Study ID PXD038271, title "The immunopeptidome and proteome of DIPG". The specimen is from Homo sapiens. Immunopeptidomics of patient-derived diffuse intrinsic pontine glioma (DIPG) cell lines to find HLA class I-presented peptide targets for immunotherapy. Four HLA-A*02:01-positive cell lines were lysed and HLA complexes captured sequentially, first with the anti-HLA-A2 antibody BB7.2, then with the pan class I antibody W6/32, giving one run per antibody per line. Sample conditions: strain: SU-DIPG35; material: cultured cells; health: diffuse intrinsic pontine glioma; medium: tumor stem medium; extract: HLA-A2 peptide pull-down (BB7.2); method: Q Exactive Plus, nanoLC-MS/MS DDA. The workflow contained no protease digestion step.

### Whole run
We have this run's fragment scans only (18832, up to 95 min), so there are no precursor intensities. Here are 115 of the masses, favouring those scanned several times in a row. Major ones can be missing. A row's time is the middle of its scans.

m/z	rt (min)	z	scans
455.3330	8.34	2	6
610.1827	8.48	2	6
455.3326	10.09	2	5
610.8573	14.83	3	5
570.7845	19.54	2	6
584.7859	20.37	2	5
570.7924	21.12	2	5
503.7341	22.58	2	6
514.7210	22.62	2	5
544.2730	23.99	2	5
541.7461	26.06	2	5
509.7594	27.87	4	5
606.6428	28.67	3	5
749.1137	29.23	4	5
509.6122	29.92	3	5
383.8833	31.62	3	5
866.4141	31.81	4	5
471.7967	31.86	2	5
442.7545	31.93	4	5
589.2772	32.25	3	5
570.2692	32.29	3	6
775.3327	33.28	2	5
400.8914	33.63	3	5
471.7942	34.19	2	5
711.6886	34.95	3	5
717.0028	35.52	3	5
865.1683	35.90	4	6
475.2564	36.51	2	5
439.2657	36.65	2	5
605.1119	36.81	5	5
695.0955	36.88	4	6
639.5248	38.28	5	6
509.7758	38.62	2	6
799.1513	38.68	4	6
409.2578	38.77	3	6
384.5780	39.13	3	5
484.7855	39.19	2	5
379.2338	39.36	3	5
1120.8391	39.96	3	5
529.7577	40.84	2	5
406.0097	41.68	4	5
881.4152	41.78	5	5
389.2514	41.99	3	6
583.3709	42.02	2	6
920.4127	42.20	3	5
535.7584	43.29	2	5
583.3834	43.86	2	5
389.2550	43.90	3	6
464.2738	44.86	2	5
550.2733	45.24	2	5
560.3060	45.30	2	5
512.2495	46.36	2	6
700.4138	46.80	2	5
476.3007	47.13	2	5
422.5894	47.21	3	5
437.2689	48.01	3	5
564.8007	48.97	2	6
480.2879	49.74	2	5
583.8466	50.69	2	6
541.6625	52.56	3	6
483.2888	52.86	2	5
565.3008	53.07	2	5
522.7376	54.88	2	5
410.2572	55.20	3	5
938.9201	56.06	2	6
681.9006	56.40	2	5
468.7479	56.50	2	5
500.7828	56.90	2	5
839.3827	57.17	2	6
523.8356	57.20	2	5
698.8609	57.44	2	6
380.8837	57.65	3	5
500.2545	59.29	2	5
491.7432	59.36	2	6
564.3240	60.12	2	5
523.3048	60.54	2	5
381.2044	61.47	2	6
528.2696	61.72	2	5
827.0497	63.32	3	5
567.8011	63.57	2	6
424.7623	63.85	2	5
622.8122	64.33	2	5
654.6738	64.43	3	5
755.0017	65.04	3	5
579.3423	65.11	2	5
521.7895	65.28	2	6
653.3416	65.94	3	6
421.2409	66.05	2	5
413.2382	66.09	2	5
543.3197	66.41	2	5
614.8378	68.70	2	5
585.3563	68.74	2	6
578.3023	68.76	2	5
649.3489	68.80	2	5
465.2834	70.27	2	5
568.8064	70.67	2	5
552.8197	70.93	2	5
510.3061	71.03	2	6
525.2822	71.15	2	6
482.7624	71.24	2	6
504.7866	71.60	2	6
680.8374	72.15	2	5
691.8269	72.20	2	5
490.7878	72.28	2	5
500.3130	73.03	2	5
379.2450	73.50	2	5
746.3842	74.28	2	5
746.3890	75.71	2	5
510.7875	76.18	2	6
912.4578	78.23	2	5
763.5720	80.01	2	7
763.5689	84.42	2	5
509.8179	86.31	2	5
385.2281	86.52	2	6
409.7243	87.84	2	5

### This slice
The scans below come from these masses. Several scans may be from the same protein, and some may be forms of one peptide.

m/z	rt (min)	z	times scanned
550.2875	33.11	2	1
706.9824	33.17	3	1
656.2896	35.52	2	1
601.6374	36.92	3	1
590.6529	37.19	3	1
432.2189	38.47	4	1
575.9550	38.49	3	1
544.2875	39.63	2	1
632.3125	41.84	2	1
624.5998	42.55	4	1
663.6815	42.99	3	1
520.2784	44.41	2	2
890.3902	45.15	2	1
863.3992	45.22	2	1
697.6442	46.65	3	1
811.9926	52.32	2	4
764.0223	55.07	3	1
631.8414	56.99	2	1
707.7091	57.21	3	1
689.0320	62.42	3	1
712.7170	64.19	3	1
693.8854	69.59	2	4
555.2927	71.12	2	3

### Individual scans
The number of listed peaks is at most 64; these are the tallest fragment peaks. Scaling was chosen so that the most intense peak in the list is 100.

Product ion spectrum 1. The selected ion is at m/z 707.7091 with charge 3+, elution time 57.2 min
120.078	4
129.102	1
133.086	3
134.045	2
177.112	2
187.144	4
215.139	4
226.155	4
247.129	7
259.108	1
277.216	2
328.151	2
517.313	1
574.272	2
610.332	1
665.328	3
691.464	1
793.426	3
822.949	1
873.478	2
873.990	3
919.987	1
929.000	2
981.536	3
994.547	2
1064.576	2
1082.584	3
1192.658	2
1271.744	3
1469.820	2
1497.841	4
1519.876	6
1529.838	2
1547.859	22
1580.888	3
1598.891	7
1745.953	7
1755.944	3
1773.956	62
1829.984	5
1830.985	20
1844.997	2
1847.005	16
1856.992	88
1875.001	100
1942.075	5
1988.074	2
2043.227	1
Assignments: y(1) = 134.05, y(2) = 247.13, y(5) = 574.27, y(16) = 1845.00, b(5) = 665.33, b(6) = 793.43, b(13) = 1547.86, b(14)^2 = 822.95, b(15) = 1773.96, b(16) = 1875.00, b(17) = 1988.07, b(17)^2 = 994.55, b(2)-18 = 259.11, b(13)-18 = 1529.84, b(15)-18 = 1755.94, b(16)-18 = 1856.99, b(16)-18^2 = 929.00, a(15) = 1745.95, a(16) = 1847.01, int. TL-28 = 187.14, int. TL = 215.14, int. PK = 226.16, int. PET = 328.15, int. PKYK = 517.31
ID: [+42.0106]-SFPKYKPSSLRTLPETLD
Match confidence: highly likely

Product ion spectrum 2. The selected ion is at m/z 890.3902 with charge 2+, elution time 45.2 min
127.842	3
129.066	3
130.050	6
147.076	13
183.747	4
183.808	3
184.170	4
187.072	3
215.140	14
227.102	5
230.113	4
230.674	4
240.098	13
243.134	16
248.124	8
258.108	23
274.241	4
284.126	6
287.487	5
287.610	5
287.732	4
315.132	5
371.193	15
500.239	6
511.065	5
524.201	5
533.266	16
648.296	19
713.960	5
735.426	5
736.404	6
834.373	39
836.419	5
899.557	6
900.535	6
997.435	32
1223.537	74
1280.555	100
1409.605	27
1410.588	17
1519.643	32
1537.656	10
Assignments: y(4) = 533.27, y(5) = 648.30, y(6) = 834.37, y(7) = 997.44, y(9) = 1223.54, y(10) = 1280.56, y(11) = 1409.61, y(12) = 1537.66, b(2) = 243.13, b(3) = 371.19, b(4) = 500.24, y(12)-18 = 1519.64, a(2) = 215.14, int. EG = 187.07, int. PE = 227.10, int. EQ-28 = 230.11, int. EQ-18 = 240.10, int. EQ = 258.11, int. EGP = 284.13, int. QEG = 315.13
ID: IEQEGPEYWDQETR
Match confidence: almost certain

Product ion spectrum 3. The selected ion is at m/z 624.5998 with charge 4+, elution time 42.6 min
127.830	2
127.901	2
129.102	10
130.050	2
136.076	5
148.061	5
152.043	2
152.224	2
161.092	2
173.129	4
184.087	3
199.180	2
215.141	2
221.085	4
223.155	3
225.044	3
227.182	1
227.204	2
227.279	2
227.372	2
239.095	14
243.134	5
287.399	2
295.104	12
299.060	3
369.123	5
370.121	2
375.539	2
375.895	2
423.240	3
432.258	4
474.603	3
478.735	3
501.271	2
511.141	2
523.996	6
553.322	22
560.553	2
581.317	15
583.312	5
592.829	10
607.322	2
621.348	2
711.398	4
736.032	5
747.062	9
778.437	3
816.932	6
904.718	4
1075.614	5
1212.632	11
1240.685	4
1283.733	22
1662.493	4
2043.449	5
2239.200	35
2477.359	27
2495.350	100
Assignments: y(1) = 148.06, y(7)^2 = 423.24, y(11) = 1283.73, y(14)^2 = 816.93, y(19) = 2239.20, y(19)^3 = 747.06, y(19)^4 = 560.55, b(2)^2 = 129.10, b(7)^2 = 432.26, b(10) = 1212.63, y(1)-18 = 130.05
ID: KKHLEINPDHPIVETLRQKAE
Match confidence: highly likely

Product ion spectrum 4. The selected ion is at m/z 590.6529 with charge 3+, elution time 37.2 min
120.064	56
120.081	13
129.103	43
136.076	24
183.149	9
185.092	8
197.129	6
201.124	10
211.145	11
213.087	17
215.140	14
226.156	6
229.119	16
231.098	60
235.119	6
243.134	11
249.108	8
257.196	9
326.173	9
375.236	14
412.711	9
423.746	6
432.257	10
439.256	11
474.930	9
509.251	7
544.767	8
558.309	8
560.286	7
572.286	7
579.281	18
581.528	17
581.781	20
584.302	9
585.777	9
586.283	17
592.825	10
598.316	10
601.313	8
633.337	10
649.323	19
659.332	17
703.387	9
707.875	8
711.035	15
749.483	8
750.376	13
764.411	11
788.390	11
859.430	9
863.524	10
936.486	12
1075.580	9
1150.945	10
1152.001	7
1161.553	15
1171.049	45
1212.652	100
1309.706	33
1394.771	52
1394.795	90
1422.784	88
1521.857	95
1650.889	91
Relative to scan 3, the neutral mass is about 725.43 Da lighter. The peaks in common include scan 3's b(2)^2, b(7)^2 and b(10). Moved by the same mass: that scan's y(11) to 558.31 (y(5) here).
Assignments: y(1) = 120.06, y(2) = 249.11, y(5) = 558.31, b(2) = 257.20, b(2)^2 = 129.10, b(6)^2 = 375.24, b(7) = 863.52, b(7)^2 = 432.26, b(9) = 1075.58, b(10) = 1212.65, b(11) = 1309.71, b(12) = 1422.78, b(13) = 1521.86, b(14) = 1650.89, y(2)-18 = 231.10, b(7)-17^2 = 423.75, b(10)-17^2 = 598.32, b(12)-17^2 = 703.39, a(12) = 1394.80, int. PI-28 = 183.15, int. PD-28 = 185.09, int. VE-28 = 201.12, int. PI = 211.15, int. PD = 213.09, int. LE-28 = 215.14, int. VE = 229.12, int. HP = 235.12, int. LE = 243.13, int. PIVE = 439.26
ID: KKHLEINPDHPIVET
Match confidence: almost certain

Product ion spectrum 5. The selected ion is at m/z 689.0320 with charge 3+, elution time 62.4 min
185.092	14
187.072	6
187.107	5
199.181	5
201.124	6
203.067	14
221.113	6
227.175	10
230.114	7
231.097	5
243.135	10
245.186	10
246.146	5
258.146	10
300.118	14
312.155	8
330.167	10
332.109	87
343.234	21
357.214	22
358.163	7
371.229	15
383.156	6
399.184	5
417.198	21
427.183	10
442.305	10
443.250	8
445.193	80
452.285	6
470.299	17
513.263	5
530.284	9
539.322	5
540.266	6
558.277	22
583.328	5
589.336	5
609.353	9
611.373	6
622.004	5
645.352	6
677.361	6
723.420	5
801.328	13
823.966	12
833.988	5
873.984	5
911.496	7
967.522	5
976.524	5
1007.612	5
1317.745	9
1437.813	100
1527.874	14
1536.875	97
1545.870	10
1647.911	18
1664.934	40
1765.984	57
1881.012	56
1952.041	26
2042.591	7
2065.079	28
Assignments: y(2) = 221.11, y(9) = 1007.61, y(11)^2 = 611.37, y(13) = 1437.81, y(14) = 1536.88, y(15) = 1664.93, y(16) = 1765.98, y(16)^3 = 589.34, y(17) = 1881.01, y(18) = 1952.04, y(18)^2 = 976.52, b(2) = 185.09, b(3) = 300.12, y(15)-17 = 1647.91, y(15)-18^2 = 823.97, y(18)-18^2 = 967.52, b(4)-18 = 383.16, int. AD = 187.07, int. VS = 187.11, int. VT = 201.12, int. TQ = 230.11, int. ET = 231.10, int. TLK = 343.23, int. VSET = 417.20
ID: [+42.0106]-AADTQVSETLKRFAGKVTT
Match confidence: almost certain

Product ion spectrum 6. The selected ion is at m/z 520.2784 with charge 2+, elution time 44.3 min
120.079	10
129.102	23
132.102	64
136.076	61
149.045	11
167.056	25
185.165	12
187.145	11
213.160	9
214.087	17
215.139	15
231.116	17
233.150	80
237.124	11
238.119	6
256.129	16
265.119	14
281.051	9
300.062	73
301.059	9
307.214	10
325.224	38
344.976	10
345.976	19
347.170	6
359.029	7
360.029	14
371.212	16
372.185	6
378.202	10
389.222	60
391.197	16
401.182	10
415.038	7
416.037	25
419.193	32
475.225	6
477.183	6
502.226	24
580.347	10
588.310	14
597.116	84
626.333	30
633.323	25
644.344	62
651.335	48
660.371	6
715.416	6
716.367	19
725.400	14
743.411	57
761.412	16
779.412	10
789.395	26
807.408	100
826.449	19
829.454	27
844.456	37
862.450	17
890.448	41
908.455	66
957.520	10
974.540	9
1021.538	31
Assignments: y(1) = 132.10, y(2) = 233.15, y(6) = 651.34, b(3) = 389.22, b(6) = 644.34, b(7) = 807.41, b(8) = 908.46, y(2)-18 = 215.14, y(3)-18 = 378.20, y(6)-18 = 633.32, b(3)-64 = 325.22, b(3)-18 = 371.21, b(6)-64 = 580.35, b(6)-18 = 626.33, b(7)-64 = 743.41, b(7)-18 = 789.40, b(8)-64 = 844.46, b(8)-18 = 890.45, a(7) = 779.41, int. TY-28 = 237.12, int. PGT-18 = 238.12, int. PGT = 256.13, int. TY = 265.12, int. PGTY = 419.19, immonium Y = 136.08
ID: KLM[+15.9949]PGTYTL
Match confidence: almost certain

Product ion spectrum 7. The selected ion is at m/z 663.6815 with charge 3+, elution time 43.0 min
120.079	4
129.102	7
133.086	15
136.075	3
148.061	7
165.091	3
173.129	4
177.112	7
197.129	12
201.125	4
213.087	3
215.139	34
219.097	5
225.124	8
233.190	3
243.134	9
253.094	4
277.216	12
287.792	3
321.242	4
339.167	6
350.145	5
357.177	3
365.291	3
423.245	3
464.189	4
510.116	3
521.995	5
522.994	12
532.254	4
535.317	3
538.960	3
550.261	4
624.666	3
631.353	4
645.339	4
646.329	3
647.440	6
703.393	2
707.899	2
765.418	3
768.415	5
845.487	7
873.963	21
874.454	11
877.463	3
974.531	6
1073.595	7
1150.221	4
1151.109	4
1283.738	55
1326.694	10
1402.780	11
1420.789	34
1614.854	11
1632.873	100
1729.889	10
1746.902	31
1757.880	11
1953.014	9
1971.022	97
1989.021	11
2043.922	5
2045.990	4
Relative to scan 3, this peptide measures about 506.35 Da lighter. Recurring here: scan 3's y(1), y(7)^2 and y(11).
Assignments: y(1) = 148.06, y(2) = 219.10, y(5) = 631.35, y(7) = 845.49, y(7)^2 = 423.25, y(8) = 974.53, y(9) = 1073.60, y(11) = 1283.74, y(12) = 1420.79, y(13)^2 = 768.42, y(14) = 1632.87, y(15) = 1746.90, y(15)^2 = 873.96, b(2) = 243.13, b(3) = 357.18, y(12)-18 = 1402.78, y(14)-18 = 1614.85, y(15)-17 = 1729.89, b(2)-18 = 225.12, b(3)-18 = 339.17, b(15)-17^2 = 877.46, a(2) = 215.14, int. PD = 213.09, int. DH = 253.09, int. PDH = 350.15, int. NPDH = 464.19
ID: EINPDHPIVETLRQKAE
Match confidence: almost certain

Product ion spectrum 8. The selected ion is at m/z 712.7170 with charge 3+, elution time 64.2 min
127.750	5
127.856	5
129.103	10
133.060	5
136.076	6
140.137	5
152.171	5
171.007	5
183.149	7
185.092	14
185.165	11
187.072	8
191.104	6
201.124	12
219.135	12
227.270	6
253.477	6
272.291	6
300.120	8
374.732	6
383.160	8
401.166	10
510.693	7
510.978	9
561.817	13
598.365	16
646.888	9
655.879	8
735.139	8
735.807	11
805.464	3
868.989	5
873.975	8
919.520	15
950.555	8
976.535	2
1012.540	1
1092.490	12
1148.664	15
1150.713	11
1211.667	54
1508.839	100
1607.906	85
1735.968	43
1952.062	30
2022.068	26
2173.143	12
Compared with scan 5, the neutral mass is about 71.05 Da heavier. Recurring here: scan 5's b(2) and b(3). Shifted by that mass, divided by the ion's charge: that scan's y(11)^2 to 646.89 (y(12)^2 here), y(13) to 1508.84 (y(14) here), y(14) to 1607.91 (y(15) here), y(15) to 1735.97 (y(16) here), y(17) to 1952.06 (y(18) here).
Assignments: y(2) = 191.10, y(9) = 950.56, y(12)^2 = 646.89, y(14) = 1508.84, y(15) = 1607.91, y(16) = 1735.97, y(18) = 1952.06, y(18)^2 = 976.54, b(2) = 185.09, b(3) = 300.12, b(4) = 401.17, b(4)-18 = 383.16, int. AD = 187.07, int. VT = 201.12
ID: [+42.0106]-AADTQVSETLKRFAGKVTTA
Match confidence: highly likely

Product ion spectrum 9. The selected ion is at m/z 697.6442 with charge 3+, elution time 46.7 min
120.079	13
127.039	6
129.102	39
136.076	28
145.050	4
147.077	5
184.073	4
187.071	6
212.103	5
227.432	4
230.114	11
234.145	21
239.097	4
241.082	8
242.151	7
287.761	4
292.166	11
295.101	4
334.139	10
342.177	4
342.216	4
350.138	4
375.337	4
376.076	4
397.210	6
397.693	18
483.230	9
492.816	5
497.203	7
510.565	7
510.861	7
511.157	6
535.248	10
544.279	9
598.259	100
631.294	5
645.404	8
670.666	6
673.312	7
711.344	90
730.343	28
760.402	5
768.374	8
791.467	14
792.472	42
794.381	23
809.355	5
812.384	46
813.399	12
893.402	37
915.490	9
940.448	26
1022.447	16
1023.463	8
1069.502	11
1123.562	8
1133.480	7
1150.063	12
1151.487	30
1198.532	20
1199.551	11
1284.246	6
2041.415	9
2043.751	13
Assignments: y(2) = 234.15, y(3) = 397.21, y(4) = 544.28, y(5) = 673.31, y(6) = 730.34, y(7) = 893.40, y(8) = 1022.45, y(9) = 1151.49, b(4) = 483.23, b(5) = 598.26, b(6) = 711.34, b(7) = 812.38, b(8) = 940.45, b(9) = 1069.50, b(9)^2 = 535.25, b(10) = 1198.53, y(9)-18 = 1133.48, b(7)-18 = 794.38, b(7)-18^2 = 397.69, int. GE = 187.07, int. NP = 212.10, int. TQ = 230.11, int. YK = 292.17, int. GEF = 334.14, int. EYG = 350.14, int. YGEF = 497.20, immonium F = 120.08, immonium Y = 136.08
ID: RNPDDITQEEYGEFYKS
Match confidence: almost certain

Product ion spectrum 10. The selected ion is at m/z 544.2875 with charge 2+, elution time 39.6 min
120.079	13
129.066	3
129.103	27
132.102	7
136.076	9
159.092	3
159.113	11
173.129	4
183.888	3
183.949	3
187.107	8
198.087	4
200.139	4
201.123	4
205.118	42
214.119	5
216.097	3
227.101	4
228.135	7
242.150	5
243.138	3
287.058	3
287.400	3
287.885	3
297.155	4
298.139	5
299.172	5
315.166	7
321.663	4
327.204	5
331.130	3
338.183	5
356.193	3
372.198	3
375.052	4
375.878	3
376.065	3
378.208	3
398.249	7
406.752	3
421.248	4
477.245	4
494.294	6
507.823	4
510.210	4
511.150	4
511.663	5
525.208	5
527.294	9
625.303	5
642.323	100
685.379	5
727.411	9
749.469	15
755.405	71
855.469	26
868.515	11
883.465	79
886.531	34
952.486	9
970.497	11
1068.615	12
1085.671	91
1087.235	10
Assignments: y(2) = 205.12, b(3) = 398.25, b(4) = 527.29, b(5) = 642.32, b(5)^2 = 321.66, b(6) = 755.41, b(6)^2 = 378.21, b(7) = 883.47, b(8) = 970.50, y(2)-18 = 187.11, y(3)-18 = 315.17, b(8)-18 = 952.49, a(6) = 727.41, a(7) = 855.47, int. QS-18 = 198.09, int. QS = 216.10, int. LQ = 242.15
ID: RLQEDLQSV
Match confidence: almost certain

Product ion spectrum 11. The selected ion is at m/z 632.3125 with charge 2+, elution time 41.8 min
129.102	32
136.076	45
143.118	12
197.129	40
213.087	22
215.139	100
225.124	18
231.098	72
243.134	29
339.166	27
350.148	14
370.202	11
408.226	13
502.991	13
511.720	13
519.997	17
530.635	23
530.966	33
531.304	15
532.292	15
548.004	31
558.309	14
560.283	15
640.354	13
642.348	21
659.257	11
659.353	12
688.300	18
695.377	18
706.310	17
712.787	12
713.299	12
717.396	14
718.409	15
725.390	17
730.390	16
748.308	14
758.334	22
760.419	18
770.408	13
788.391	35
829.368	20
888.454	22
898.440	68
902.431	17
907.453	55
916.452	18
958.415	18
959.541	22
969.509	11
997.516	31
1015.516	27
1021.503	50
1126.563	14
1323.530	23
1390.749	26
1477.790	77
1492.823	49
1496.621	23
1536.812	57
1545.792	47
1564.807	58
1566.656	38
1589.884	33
Against scan 4, the neutral mass is about 506.33 Da lighter. The peaks in common include scan 4's y(5). Shifted by that mass: scan 4's b(10) to 706.31 (b(6) here), b(12) to 916.45 (b(8) here), b(13) to 1015.52 (b(9) here).
Assignments: y(5) = 558.31, y(6) = 695.38, y(8) = 907.45, y(9) = 1021.50, b(2) = 243.13, b(6) = 706.31, b(8) = 916.45, b(9) = 1015.52, y(2)-18 = 231.10, b(2)-18 = 225.12, b(3)-18 = 339.17, b(6)-18 = 688.30, b(8)-18 = 898.44, b(9)-18 = 997.52, b(10)-18 = 1126.56, a(2) = 215.14, a(8) = 888.45, int. PDH = 350.15, int. PDHPI = 560.28, int. PDHPIV = 659.35
ID: EINPDHPIVET
Match confidence: almost certain

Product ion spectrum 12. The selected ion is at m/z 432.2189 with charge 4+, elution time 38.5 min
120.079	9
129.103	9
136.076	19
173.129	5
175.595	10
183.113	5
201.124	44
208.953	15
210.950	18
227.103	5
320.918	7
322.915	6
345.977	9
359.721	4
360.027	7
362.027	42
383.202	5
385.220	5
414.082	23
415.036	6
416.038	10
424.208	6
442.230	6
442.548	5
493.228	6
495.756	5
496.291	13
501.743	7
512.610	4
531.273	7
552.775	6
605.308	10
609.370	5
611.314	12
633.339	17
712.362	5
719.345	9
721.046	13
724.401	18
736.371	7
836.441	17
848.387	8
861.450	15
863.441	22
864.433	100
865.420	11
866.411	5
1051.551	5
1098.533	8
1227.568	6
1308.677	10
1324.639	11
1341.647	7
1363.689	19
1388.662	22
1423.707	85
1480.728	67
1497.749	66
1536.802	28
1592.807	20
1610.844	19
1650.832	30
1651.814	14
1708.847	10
Assignments: y(6) = 736.37, y(7) = 865.42, y(8)^2 = 501.74, y(11) = 1341.65, y(12) = 1497.75, y(13) = 1610.84, b(3) = 385.22, b(5) = 611.31, b(6) = 724.40, b(7) = 861.45, b(8)^2 = 495.76, b(9)^2 = 552.78, b(11) = 1423.71, b(11)^2 = 712.36, b(12) = 1536.80, b(13) = 1650.83, y(5)-17 = 605.31, y(6)-17 = 719.35, y(7)-17 = 848.39, y(7)-18^2 = 424.21, y(8)-17^2 = 493.23, y(9)-17 = 1098.53, y(10)-17 = 1227.57, y(11)-17 = 1324.64, y(12)-17 = 1480.73, y(13)-18 = 1592.81, a(2) = 201.12, prec^2 = 863.44, int. PE = 227.10, int. RPE = 383.20, int. IRPE = 496.29, immonium Y = 136.08
ID: DIRPEIHENYRING
Match confidence: almost certain

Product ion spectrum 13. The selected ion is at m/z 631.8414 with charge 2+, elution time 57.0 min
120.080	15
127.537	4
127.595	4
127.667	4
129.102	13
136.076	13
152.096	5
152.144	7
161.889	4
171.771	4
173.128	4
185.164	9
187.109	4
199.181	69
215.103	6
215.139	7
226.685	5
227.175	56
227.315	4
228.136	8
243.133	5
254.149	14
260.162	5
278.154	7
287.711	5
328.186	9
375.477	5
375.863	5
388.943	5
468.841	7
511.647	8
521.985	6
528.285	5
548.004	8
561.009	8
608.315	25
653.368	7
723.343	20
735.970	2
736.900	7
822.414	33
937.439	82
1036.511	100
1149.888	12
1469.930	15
Assignments: y(5) = 608.32, y(6) = 723.34, y(7) = 822.41, y(8) = 937.44, y(9) = 1036.51, b(2) = 227.18, a(2) = 199.18, int. VD-28 = 187.11, int. VD = 215.10, int. LVD = 328.19, immonium F = 120.08
ID: LLVDVDQRFSA
Match confidence: almost certain

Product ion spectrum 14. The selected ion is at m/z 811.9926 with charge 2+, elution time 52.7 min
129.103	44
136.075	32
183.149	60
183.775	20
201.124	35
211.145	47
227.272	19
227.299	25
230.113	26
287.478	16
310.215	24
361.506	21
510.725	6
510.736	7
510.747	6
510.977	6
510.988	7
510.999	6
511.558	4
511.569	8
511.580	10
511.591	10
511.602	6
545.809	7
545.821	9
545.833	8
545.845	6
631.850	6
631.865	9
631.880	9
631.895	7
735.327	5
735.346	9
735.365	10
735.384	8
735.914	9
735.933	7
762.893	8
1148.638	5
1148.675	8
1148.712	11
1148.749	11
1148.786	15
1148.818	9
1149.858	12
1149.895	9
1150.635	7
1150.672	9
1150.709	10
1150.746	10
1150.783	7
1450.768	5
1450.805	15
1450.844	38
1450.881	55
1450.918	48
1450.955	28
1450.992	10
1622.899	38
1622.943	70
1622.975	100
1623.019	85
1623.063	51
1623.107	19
Assignments: -
ID: not identified

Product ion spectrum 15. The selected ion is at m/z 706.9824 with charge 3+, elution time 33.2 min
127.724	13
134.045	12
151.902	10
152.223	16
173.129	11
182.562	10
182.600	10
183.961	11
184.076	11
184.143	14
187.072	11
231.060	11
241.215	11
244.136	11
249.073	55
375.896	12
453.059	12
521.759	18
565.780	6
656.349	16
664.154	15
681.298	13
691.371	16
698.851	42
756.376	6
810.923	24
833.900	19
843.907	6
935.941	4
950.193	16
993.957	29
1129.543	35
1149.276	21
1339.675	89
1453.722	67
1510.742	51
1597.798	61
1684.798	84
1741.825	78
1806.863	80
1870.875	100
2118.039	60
Assignments: y(1) = 134.05, y(2) = 249.07, b(8)^2 = 521.76, b(9) = 1129.54, b(11) = 1339.68, b(12)^2 = 698.85, b(13) = 1453.72, b(14) = 1510.74, b(15) = 1597.80, b(16) = 1684.80, b(17) = 1741.83, b(18) = 1870.88, b(18)^2 = 935.94, y(2)-18 = 231.06, b(16)-18^2 = 833.90, b(18)-64 = 1806.86, int. GE = 187.07
ID: RLPRM[+15.9949]QEDSPLGGGSSGEDD
Match confidence: almost certain

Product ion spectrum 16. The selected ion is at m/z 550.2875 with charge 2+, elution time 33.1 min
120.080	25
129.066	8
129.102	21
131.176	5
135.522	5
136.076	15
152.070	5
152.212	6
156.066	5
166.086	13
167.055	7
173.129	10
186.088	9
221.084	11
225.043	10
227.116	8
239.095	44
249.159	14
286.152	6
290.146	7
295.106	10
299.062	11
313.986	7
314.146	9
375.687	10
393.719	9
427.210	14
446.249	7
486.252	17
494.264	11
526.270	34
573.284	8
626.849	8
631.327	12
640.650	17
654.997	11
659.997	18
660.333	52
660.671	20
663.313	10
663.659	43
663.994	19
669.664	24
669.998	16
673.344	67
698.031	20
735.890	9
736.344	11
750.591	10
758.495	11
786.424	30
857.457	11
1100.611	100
Assignments: y(2) = 290.15, y(3) = 427.21, y(4) = 526.27, y(5) = 673.34, y(6) = 786.42, y(6)^2 = 393.72, y(7) = 857.46, y(9)^2 = 486.25, b(2) = 129.07, b(3) = 186.09, b(5) = 314.15, a(5) = 286.15, immonium F = 120.08
ID: GAGGALFVHRD
Match confidence: almost certain

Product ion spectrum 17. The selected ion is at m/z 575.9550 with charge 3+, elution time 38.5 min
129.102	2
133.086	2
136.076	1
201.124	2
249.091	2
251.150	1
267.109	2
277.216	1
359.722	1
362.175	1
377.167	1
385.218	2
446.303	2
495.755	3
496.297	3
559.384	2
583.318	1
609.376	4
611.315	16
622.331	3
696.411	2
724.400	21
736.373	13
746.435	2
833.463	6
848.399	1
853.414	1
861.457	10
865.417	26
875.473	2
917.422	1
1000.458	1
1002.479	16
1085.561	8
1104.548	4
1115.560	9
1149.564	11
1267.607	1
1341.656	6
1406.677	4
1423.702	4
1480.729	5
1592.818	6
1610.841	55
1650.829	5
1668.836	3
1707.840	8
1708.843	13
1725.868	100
The same neutral mass as scan 12, at another charge and at about the same time. Recurring here: scan 12's b(7), b(8)^2, b(11), b(13), y(6), y(7), y(11) and y(13).
Assignments: y(5) = 622.33, y(6) = 736.37, y(7) = 865.42, y(8) = 1002.48, y(9) = 1115.56, y(11) = 1341.66, y(13) = 1610.84, b(3) = 385.22, b(5) = 611.32, b(6) = 724.40, b(7) = 861.46, b(8)^2 = 495.76, b(9) = 1104.55, b(10) = 1267.61, b(11) = 1423.70, b(13) = 1650.83, y(12)-17 = 1480.73, y(13)-18 = 1592.82, b(11)-17 = 1406.68, a(2) = 201.12, a(5) = 583.32, a(7) = 833.46, prec = 1725.87, int. IH = 251.15, int. HE = 267.11, immonium Y = 136.08
ID: DIRPEIHENYRING
Match confidence: almost certain

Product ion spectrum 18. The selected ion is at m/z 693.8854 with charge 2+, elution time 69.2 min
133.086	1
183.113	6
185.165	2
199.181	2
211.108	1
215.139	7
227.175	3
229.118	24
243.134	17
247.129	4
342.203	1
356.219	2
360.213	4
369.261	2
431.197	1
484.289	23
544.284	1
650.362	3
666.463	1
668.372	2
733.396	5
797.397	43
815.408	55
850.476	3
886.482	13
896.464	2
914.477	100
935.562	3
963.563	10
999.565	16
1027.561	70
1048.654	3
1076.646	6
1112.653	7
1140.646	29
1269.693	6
Assignments: y(2) = 247.13, y(3) = 360.21, b(3) = 369.26, b(4) = 484.29, b(6) = 668.37, b(7) = 815.41, b(8) = 914.48, b(9) = 1027.56, b(10) = 1140.65, b(11) = 1269.69, y(2)-18 = 229.12, y(3)-18 = 342.20, b(6)-18 = 650.36, b(7)-18 = 797.40, b(8)-64 = 850.48, b(8)-18 = 896.46, b(9)-64 = 963.56, b(10)-64 = 1076.65, a(8) = 886.48, a(9) = 999.57, a(10) = 1112.65, int. IL-28 = 199.18, int. LE-28 = 215.14, int. IL = 227.18, int. LE = 243.13, int. ILE = 356.22, int. PSM[+15.9949]V = 431.20, int. PSM[+15.9949]VI = 544.28
ID: RVLDPSM[+15.9949]VILEV
Match confidence: almost certain

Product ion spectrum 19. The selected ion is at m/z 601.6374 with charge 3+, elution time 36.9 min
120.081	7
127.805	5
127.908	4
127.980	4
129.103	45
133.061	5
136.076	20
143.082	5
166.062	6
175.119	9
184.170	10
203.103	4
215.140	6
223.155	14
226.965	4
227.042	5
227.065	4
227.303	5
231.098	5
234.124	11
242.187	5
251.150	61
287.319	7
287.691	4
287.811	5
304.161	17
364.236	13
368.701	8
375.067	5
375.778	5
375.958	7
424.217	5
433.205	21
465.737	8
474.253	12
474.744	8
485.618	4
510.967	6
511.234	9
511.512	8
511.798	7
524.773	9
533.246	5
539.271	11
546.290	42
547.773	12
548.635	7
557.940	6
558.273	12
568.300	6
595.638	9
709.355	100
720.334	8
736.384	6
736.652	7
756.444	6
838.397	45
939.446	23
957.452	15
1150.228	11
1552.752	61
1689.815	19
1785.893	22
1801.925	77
Assignments: y(1) = 175.12, y(2) = 304.16, y(3) = 433.21, y(4) = 546.29, y(5) = 709.36, y(6) = 838.40, y(7) = 939.45, y(11)^2 = 720.33, y(12) = 1552.75, y(13) = 1689.82, b(2) = 251.15, b(3) = 364.24, b(6)^2 = 368.70, b(9)^2 = 547.77, b(7)-17^2 = 424.22, b(8)-18^2 = 474.25, b(8)-17^2 = 474.74, b(9)-17^2 = 539.27, a(2) = 223.16, prec-18^3 = 595.64, int. TE-28 = 203.10, int. TE = 231.10, int. LK = 242.19, immonium Y = 136.08
ID: LHLKEDQTEYLEER
Match confidence: almost certain

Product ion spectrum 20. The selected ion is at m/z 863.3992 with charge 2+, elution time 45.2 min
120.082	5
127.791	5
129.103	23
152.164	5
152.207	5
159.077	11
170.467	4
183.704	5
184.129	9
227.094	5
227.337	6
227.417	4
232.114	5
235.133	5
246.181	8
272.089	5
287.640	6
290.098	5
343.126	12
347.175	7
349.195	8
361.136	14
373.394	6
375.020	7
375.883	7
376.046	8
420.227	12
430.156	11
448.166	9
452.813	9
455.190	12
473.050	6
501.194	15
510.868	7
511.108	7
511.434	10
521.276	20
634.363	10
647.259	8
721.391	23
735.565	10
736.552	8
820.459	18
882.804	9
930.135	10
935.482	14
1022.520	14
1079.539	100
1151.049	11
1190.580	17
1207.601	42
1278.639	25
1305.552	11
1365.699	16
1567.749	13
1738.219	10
Assignments: y(2) = 246.18, y(3) = 349.20, y(4) = 420.23, y(5) = 521.28, y(6) = 634.36, y(7) = 721.39, y(8) = 820.46, y(9) = 935.48, y(10) = 1022.52, y(11) = 1079.54, y(12) = 1207.60, y(13) = 1278.64, y(16) = 1567.75, b(2) = 159.08, b(4) = 361.14, b(5) = 448.17, b(7) = 647.26, y(12)-17 = 1190.58, b(4)-18 = 343.13, b(5)-18 = 430.16, b(6)-18 = 501.19, int. SSD-18 = 272.09, int. SSD = 290.10
ID: ASSDSAQGSDVSLTACKV
Match confidence: almost certain

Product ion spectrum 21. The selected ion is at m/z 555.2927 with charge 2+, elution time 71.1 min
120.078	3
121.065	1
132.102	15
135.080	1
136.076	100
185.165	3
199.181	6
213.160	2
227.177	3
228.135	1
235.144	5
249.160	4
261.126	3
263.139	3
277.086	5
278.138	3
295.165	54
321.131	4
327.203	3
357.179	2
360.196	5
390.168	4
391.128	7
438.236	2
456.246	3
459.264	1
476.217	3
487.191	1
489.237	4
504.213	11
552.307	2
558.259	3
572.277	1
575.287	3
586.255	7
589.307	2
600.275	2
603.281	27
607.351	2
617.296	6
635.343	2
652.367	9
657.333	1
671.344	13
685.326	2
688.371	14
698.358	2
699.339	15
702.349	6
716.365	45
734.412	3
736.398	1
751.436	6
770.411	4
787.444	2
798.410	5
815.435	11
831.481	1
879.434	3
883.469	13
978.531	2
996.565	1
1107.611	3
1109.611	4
Assignments: y(1) = 132.10, y(2) = 295.17, b(2) = 213.16, b(3) = 360.20, b(4) = 489.24, b(5) = 603.28, b(6) = 716.37, b(7) = 815.44, y(7)-18 = 879.43, b(5)-17 = 586.26, b(6)-64 = 652.37, b(6)-18 = 698.36, b(6)-17 = 699.34, b(7)-64 = 751.44, b(7)-17 = 798.41, a(2) = 185.17, a(5) = 575.29, a(6) = 688.37, a(7) = 787.44, int. NI = 228.14, int. VY-28 = 235.14, int. LM[+15.9949] = 261.13, int. VY = 263.14, int. M[+15.9949]E = 277.09, int. NIV = 327.20, int. ENI = 357.18, int. LM[+15.9949]E = 390.17, int. M[+15.9949]EN = 391.13, int. ENIV = 456.25, int. LM[+15.9949]EN = 504.21, immonium Y = 136.08
ID: VLM[+15.9949]ENIVYL
Match confidence: almost certain

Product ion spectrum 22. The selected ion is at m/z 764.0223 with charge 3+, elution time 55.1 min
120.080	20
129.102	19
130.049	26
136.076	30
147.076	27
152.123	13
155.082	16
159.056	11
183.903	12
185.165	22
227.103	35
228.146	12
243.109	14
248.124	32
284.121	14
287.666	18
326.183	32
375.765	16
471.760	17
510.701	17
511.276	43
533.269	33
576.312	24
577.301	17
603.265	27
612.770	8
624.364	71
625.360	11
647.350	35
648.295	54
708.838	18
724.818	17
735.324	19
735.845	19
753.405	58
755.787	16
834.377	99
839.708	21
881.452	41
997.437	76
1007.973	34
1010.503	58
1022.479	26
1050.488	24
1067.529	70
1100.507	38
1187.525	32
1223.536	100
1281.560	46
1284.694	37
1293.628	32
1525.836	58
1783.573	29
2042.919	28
Relative to scan 2, this peptide measures about 510.28 Da heavier. Shared peaks include that scan's y(4), y(5), y(6), y(7) and y(9). Shifted by that mass: that scan's b(2) to 753.41 (b(6) here), b(4) to 1010.50 (b(8) here).
Assignments: y(4) = 533.27, y(5) = 648.30, y(6) = 834.38, y(7) = 997.44, y(9) = 1223.54, b(2) = 228.15, b(4) = 511.28, b(5) = 624.36, b(6) = 753.41, b(8) = 1010.50, b(9) = 1067.53, b(11) = 1293.63, y(9)-18^2 = 603.27, int. GP = 155.08, int. PE = 227.10, immonium Y = 136.08
ID: RAPWIEQEGPEYWDQETR
Match confidence: almost certain

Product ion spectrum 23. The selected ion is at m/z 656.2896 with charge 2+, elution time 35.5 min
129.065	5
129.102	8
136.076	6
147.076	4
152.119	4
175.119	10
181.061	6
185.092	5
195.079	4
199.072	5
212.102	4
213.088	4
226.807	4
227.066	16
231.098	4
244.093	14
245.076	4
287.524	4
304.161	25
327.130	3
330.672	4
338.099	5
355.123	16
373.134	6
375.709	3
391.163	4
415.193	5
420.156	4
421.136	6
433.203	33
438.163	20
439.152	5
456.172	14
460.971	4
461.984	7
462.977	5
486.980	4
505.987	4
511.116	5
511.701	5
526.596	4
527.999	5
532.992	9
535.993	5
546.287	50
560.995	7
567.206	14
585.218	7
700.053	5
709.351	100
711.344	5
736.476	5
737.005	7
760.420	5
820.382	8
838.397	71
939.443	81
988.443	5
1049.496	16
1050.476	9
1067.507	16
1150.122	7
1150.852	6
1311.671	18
Compared with scan 19, this peptide measures about 491.33 Da lighter. Shared peaks include scan 19's y(1), y(2), y(3), y(4), y(5), y(6) and y(7).
Assignments: y(1) = 175.12, y(2) = 304.16, y(3) = 433.20, y(4) = 546.29, y(5) = 709.35, y(6) = 838.40, y(7) = 939.44, y(8) = 1067.51, b(2) = 245.08, b(3) = 373.13, y(3)-18 = 415.19, y(6)-18 = 820.38, y(8)-18 = 1049.50, y(8)-17 = 1050.48, b(2)-18 = 227.07, b(3)-18 = 355.12, b(4)-18 = 456.17, b(5)-18 = 585.22, int. TE-18 = 213.09, int. TE = 231.10, int. DQ = 244.09, immonium Y = 136.08
ID: EDQTEYLEER
Match confidence: almost certain

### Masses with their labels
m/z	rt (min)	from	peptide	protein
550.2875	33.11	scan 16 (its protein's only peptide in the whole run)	GAGGALFVHRD	NDUFV2 (rests on one peptide)
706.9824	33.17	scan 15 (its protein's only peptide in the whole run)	RLPRM[+15.9949]QEDSPLGGGSSGEDD	CA9 (rests on one peptide)
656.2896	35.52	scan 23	EDQTEYLEER	HSP90AB1 (or a close relative)
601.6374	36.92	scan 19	LHLKEDQTEYLEER	HSP90AB1 (or a close relative)
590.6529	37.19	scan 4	KKHLEINPDHPIVET	HSP90AB1
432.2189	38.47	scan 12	DIRPEIHENYRING	ATP6V1G1
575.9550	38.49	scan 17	DIRPEIHENYRING	ATP6V1G1
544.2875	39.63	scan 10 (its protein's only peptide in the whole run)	RLQEDLQSV	DGKI (rests on one peptide)
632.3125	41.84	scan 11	EINPDHPIVET	HSP90AB1
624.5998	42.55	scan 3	KKHLEINPDHPIVETLRQKAE	HSP90AB1
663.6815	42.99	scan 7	EINPDHPIVETLRQKAE	HSP90AB1
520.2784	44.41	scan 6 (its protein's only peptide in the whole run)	KLM[+15.9949]PGTYTL	FBN2 (rests on one peptide)
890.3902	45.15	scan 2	IEQEGPEYWDQETR	HLA-A
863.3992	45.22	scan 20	ASSDSAQGSDVSLTACKV	HLA-A
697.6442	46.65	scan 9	RNPDDITQEEYGEFYKS	HSP90AB1
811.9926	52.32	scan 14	unlabelled	-
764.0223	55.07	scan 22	RAPWIEQEGPEYWDQETR	HLA-A
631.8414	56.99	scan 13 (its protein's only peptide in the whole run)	LLVDVDQRFSA	DCLK1 (rests on one peptide)
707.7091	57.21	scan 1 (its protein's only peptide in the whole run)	[+42.0106]-SFPKYKPSSLRTLPETLD	NDUFB4 (rests on one peptide)
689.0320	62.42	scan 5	[+42.0106]-AADTQVSETLKRFAGKVTT	GCN1
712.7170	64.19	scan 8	[+42.0106]-AADTQVSETLKRFAGKVTTA	GCN1
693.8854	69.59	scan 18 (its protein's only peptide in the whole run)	RVLDPSM[+15.9949]VILEV	ANAPC2 (rests on one peptide)
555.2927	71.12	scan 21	VLM[+15.9949]ENIVYL	LARS1

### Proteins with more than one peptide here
- Scans 2, 20 and 22: 3 peptides of HLA class I histocompatibility antigen, A alpha chain (HLA-A, P04439). These scans cover residues 72-89 and 348-365 of its 365 residues.
- Scans 3, 4, 7, 9, 11, 19 and 23: 7 peptides of Heat shock protein HSP 90-beta (HSP90AB1, P08238). These scans cover residues 183-196, 291-307 and 623-643 of its 724 residues. 2 of the peptides could also come from a close relative.
- Scans 5 and 8: 2 peptides of Stalled ribosome sensor GCN1 (GCN1, Q92616). These scans cover residues 2-21 of its 2671 residues.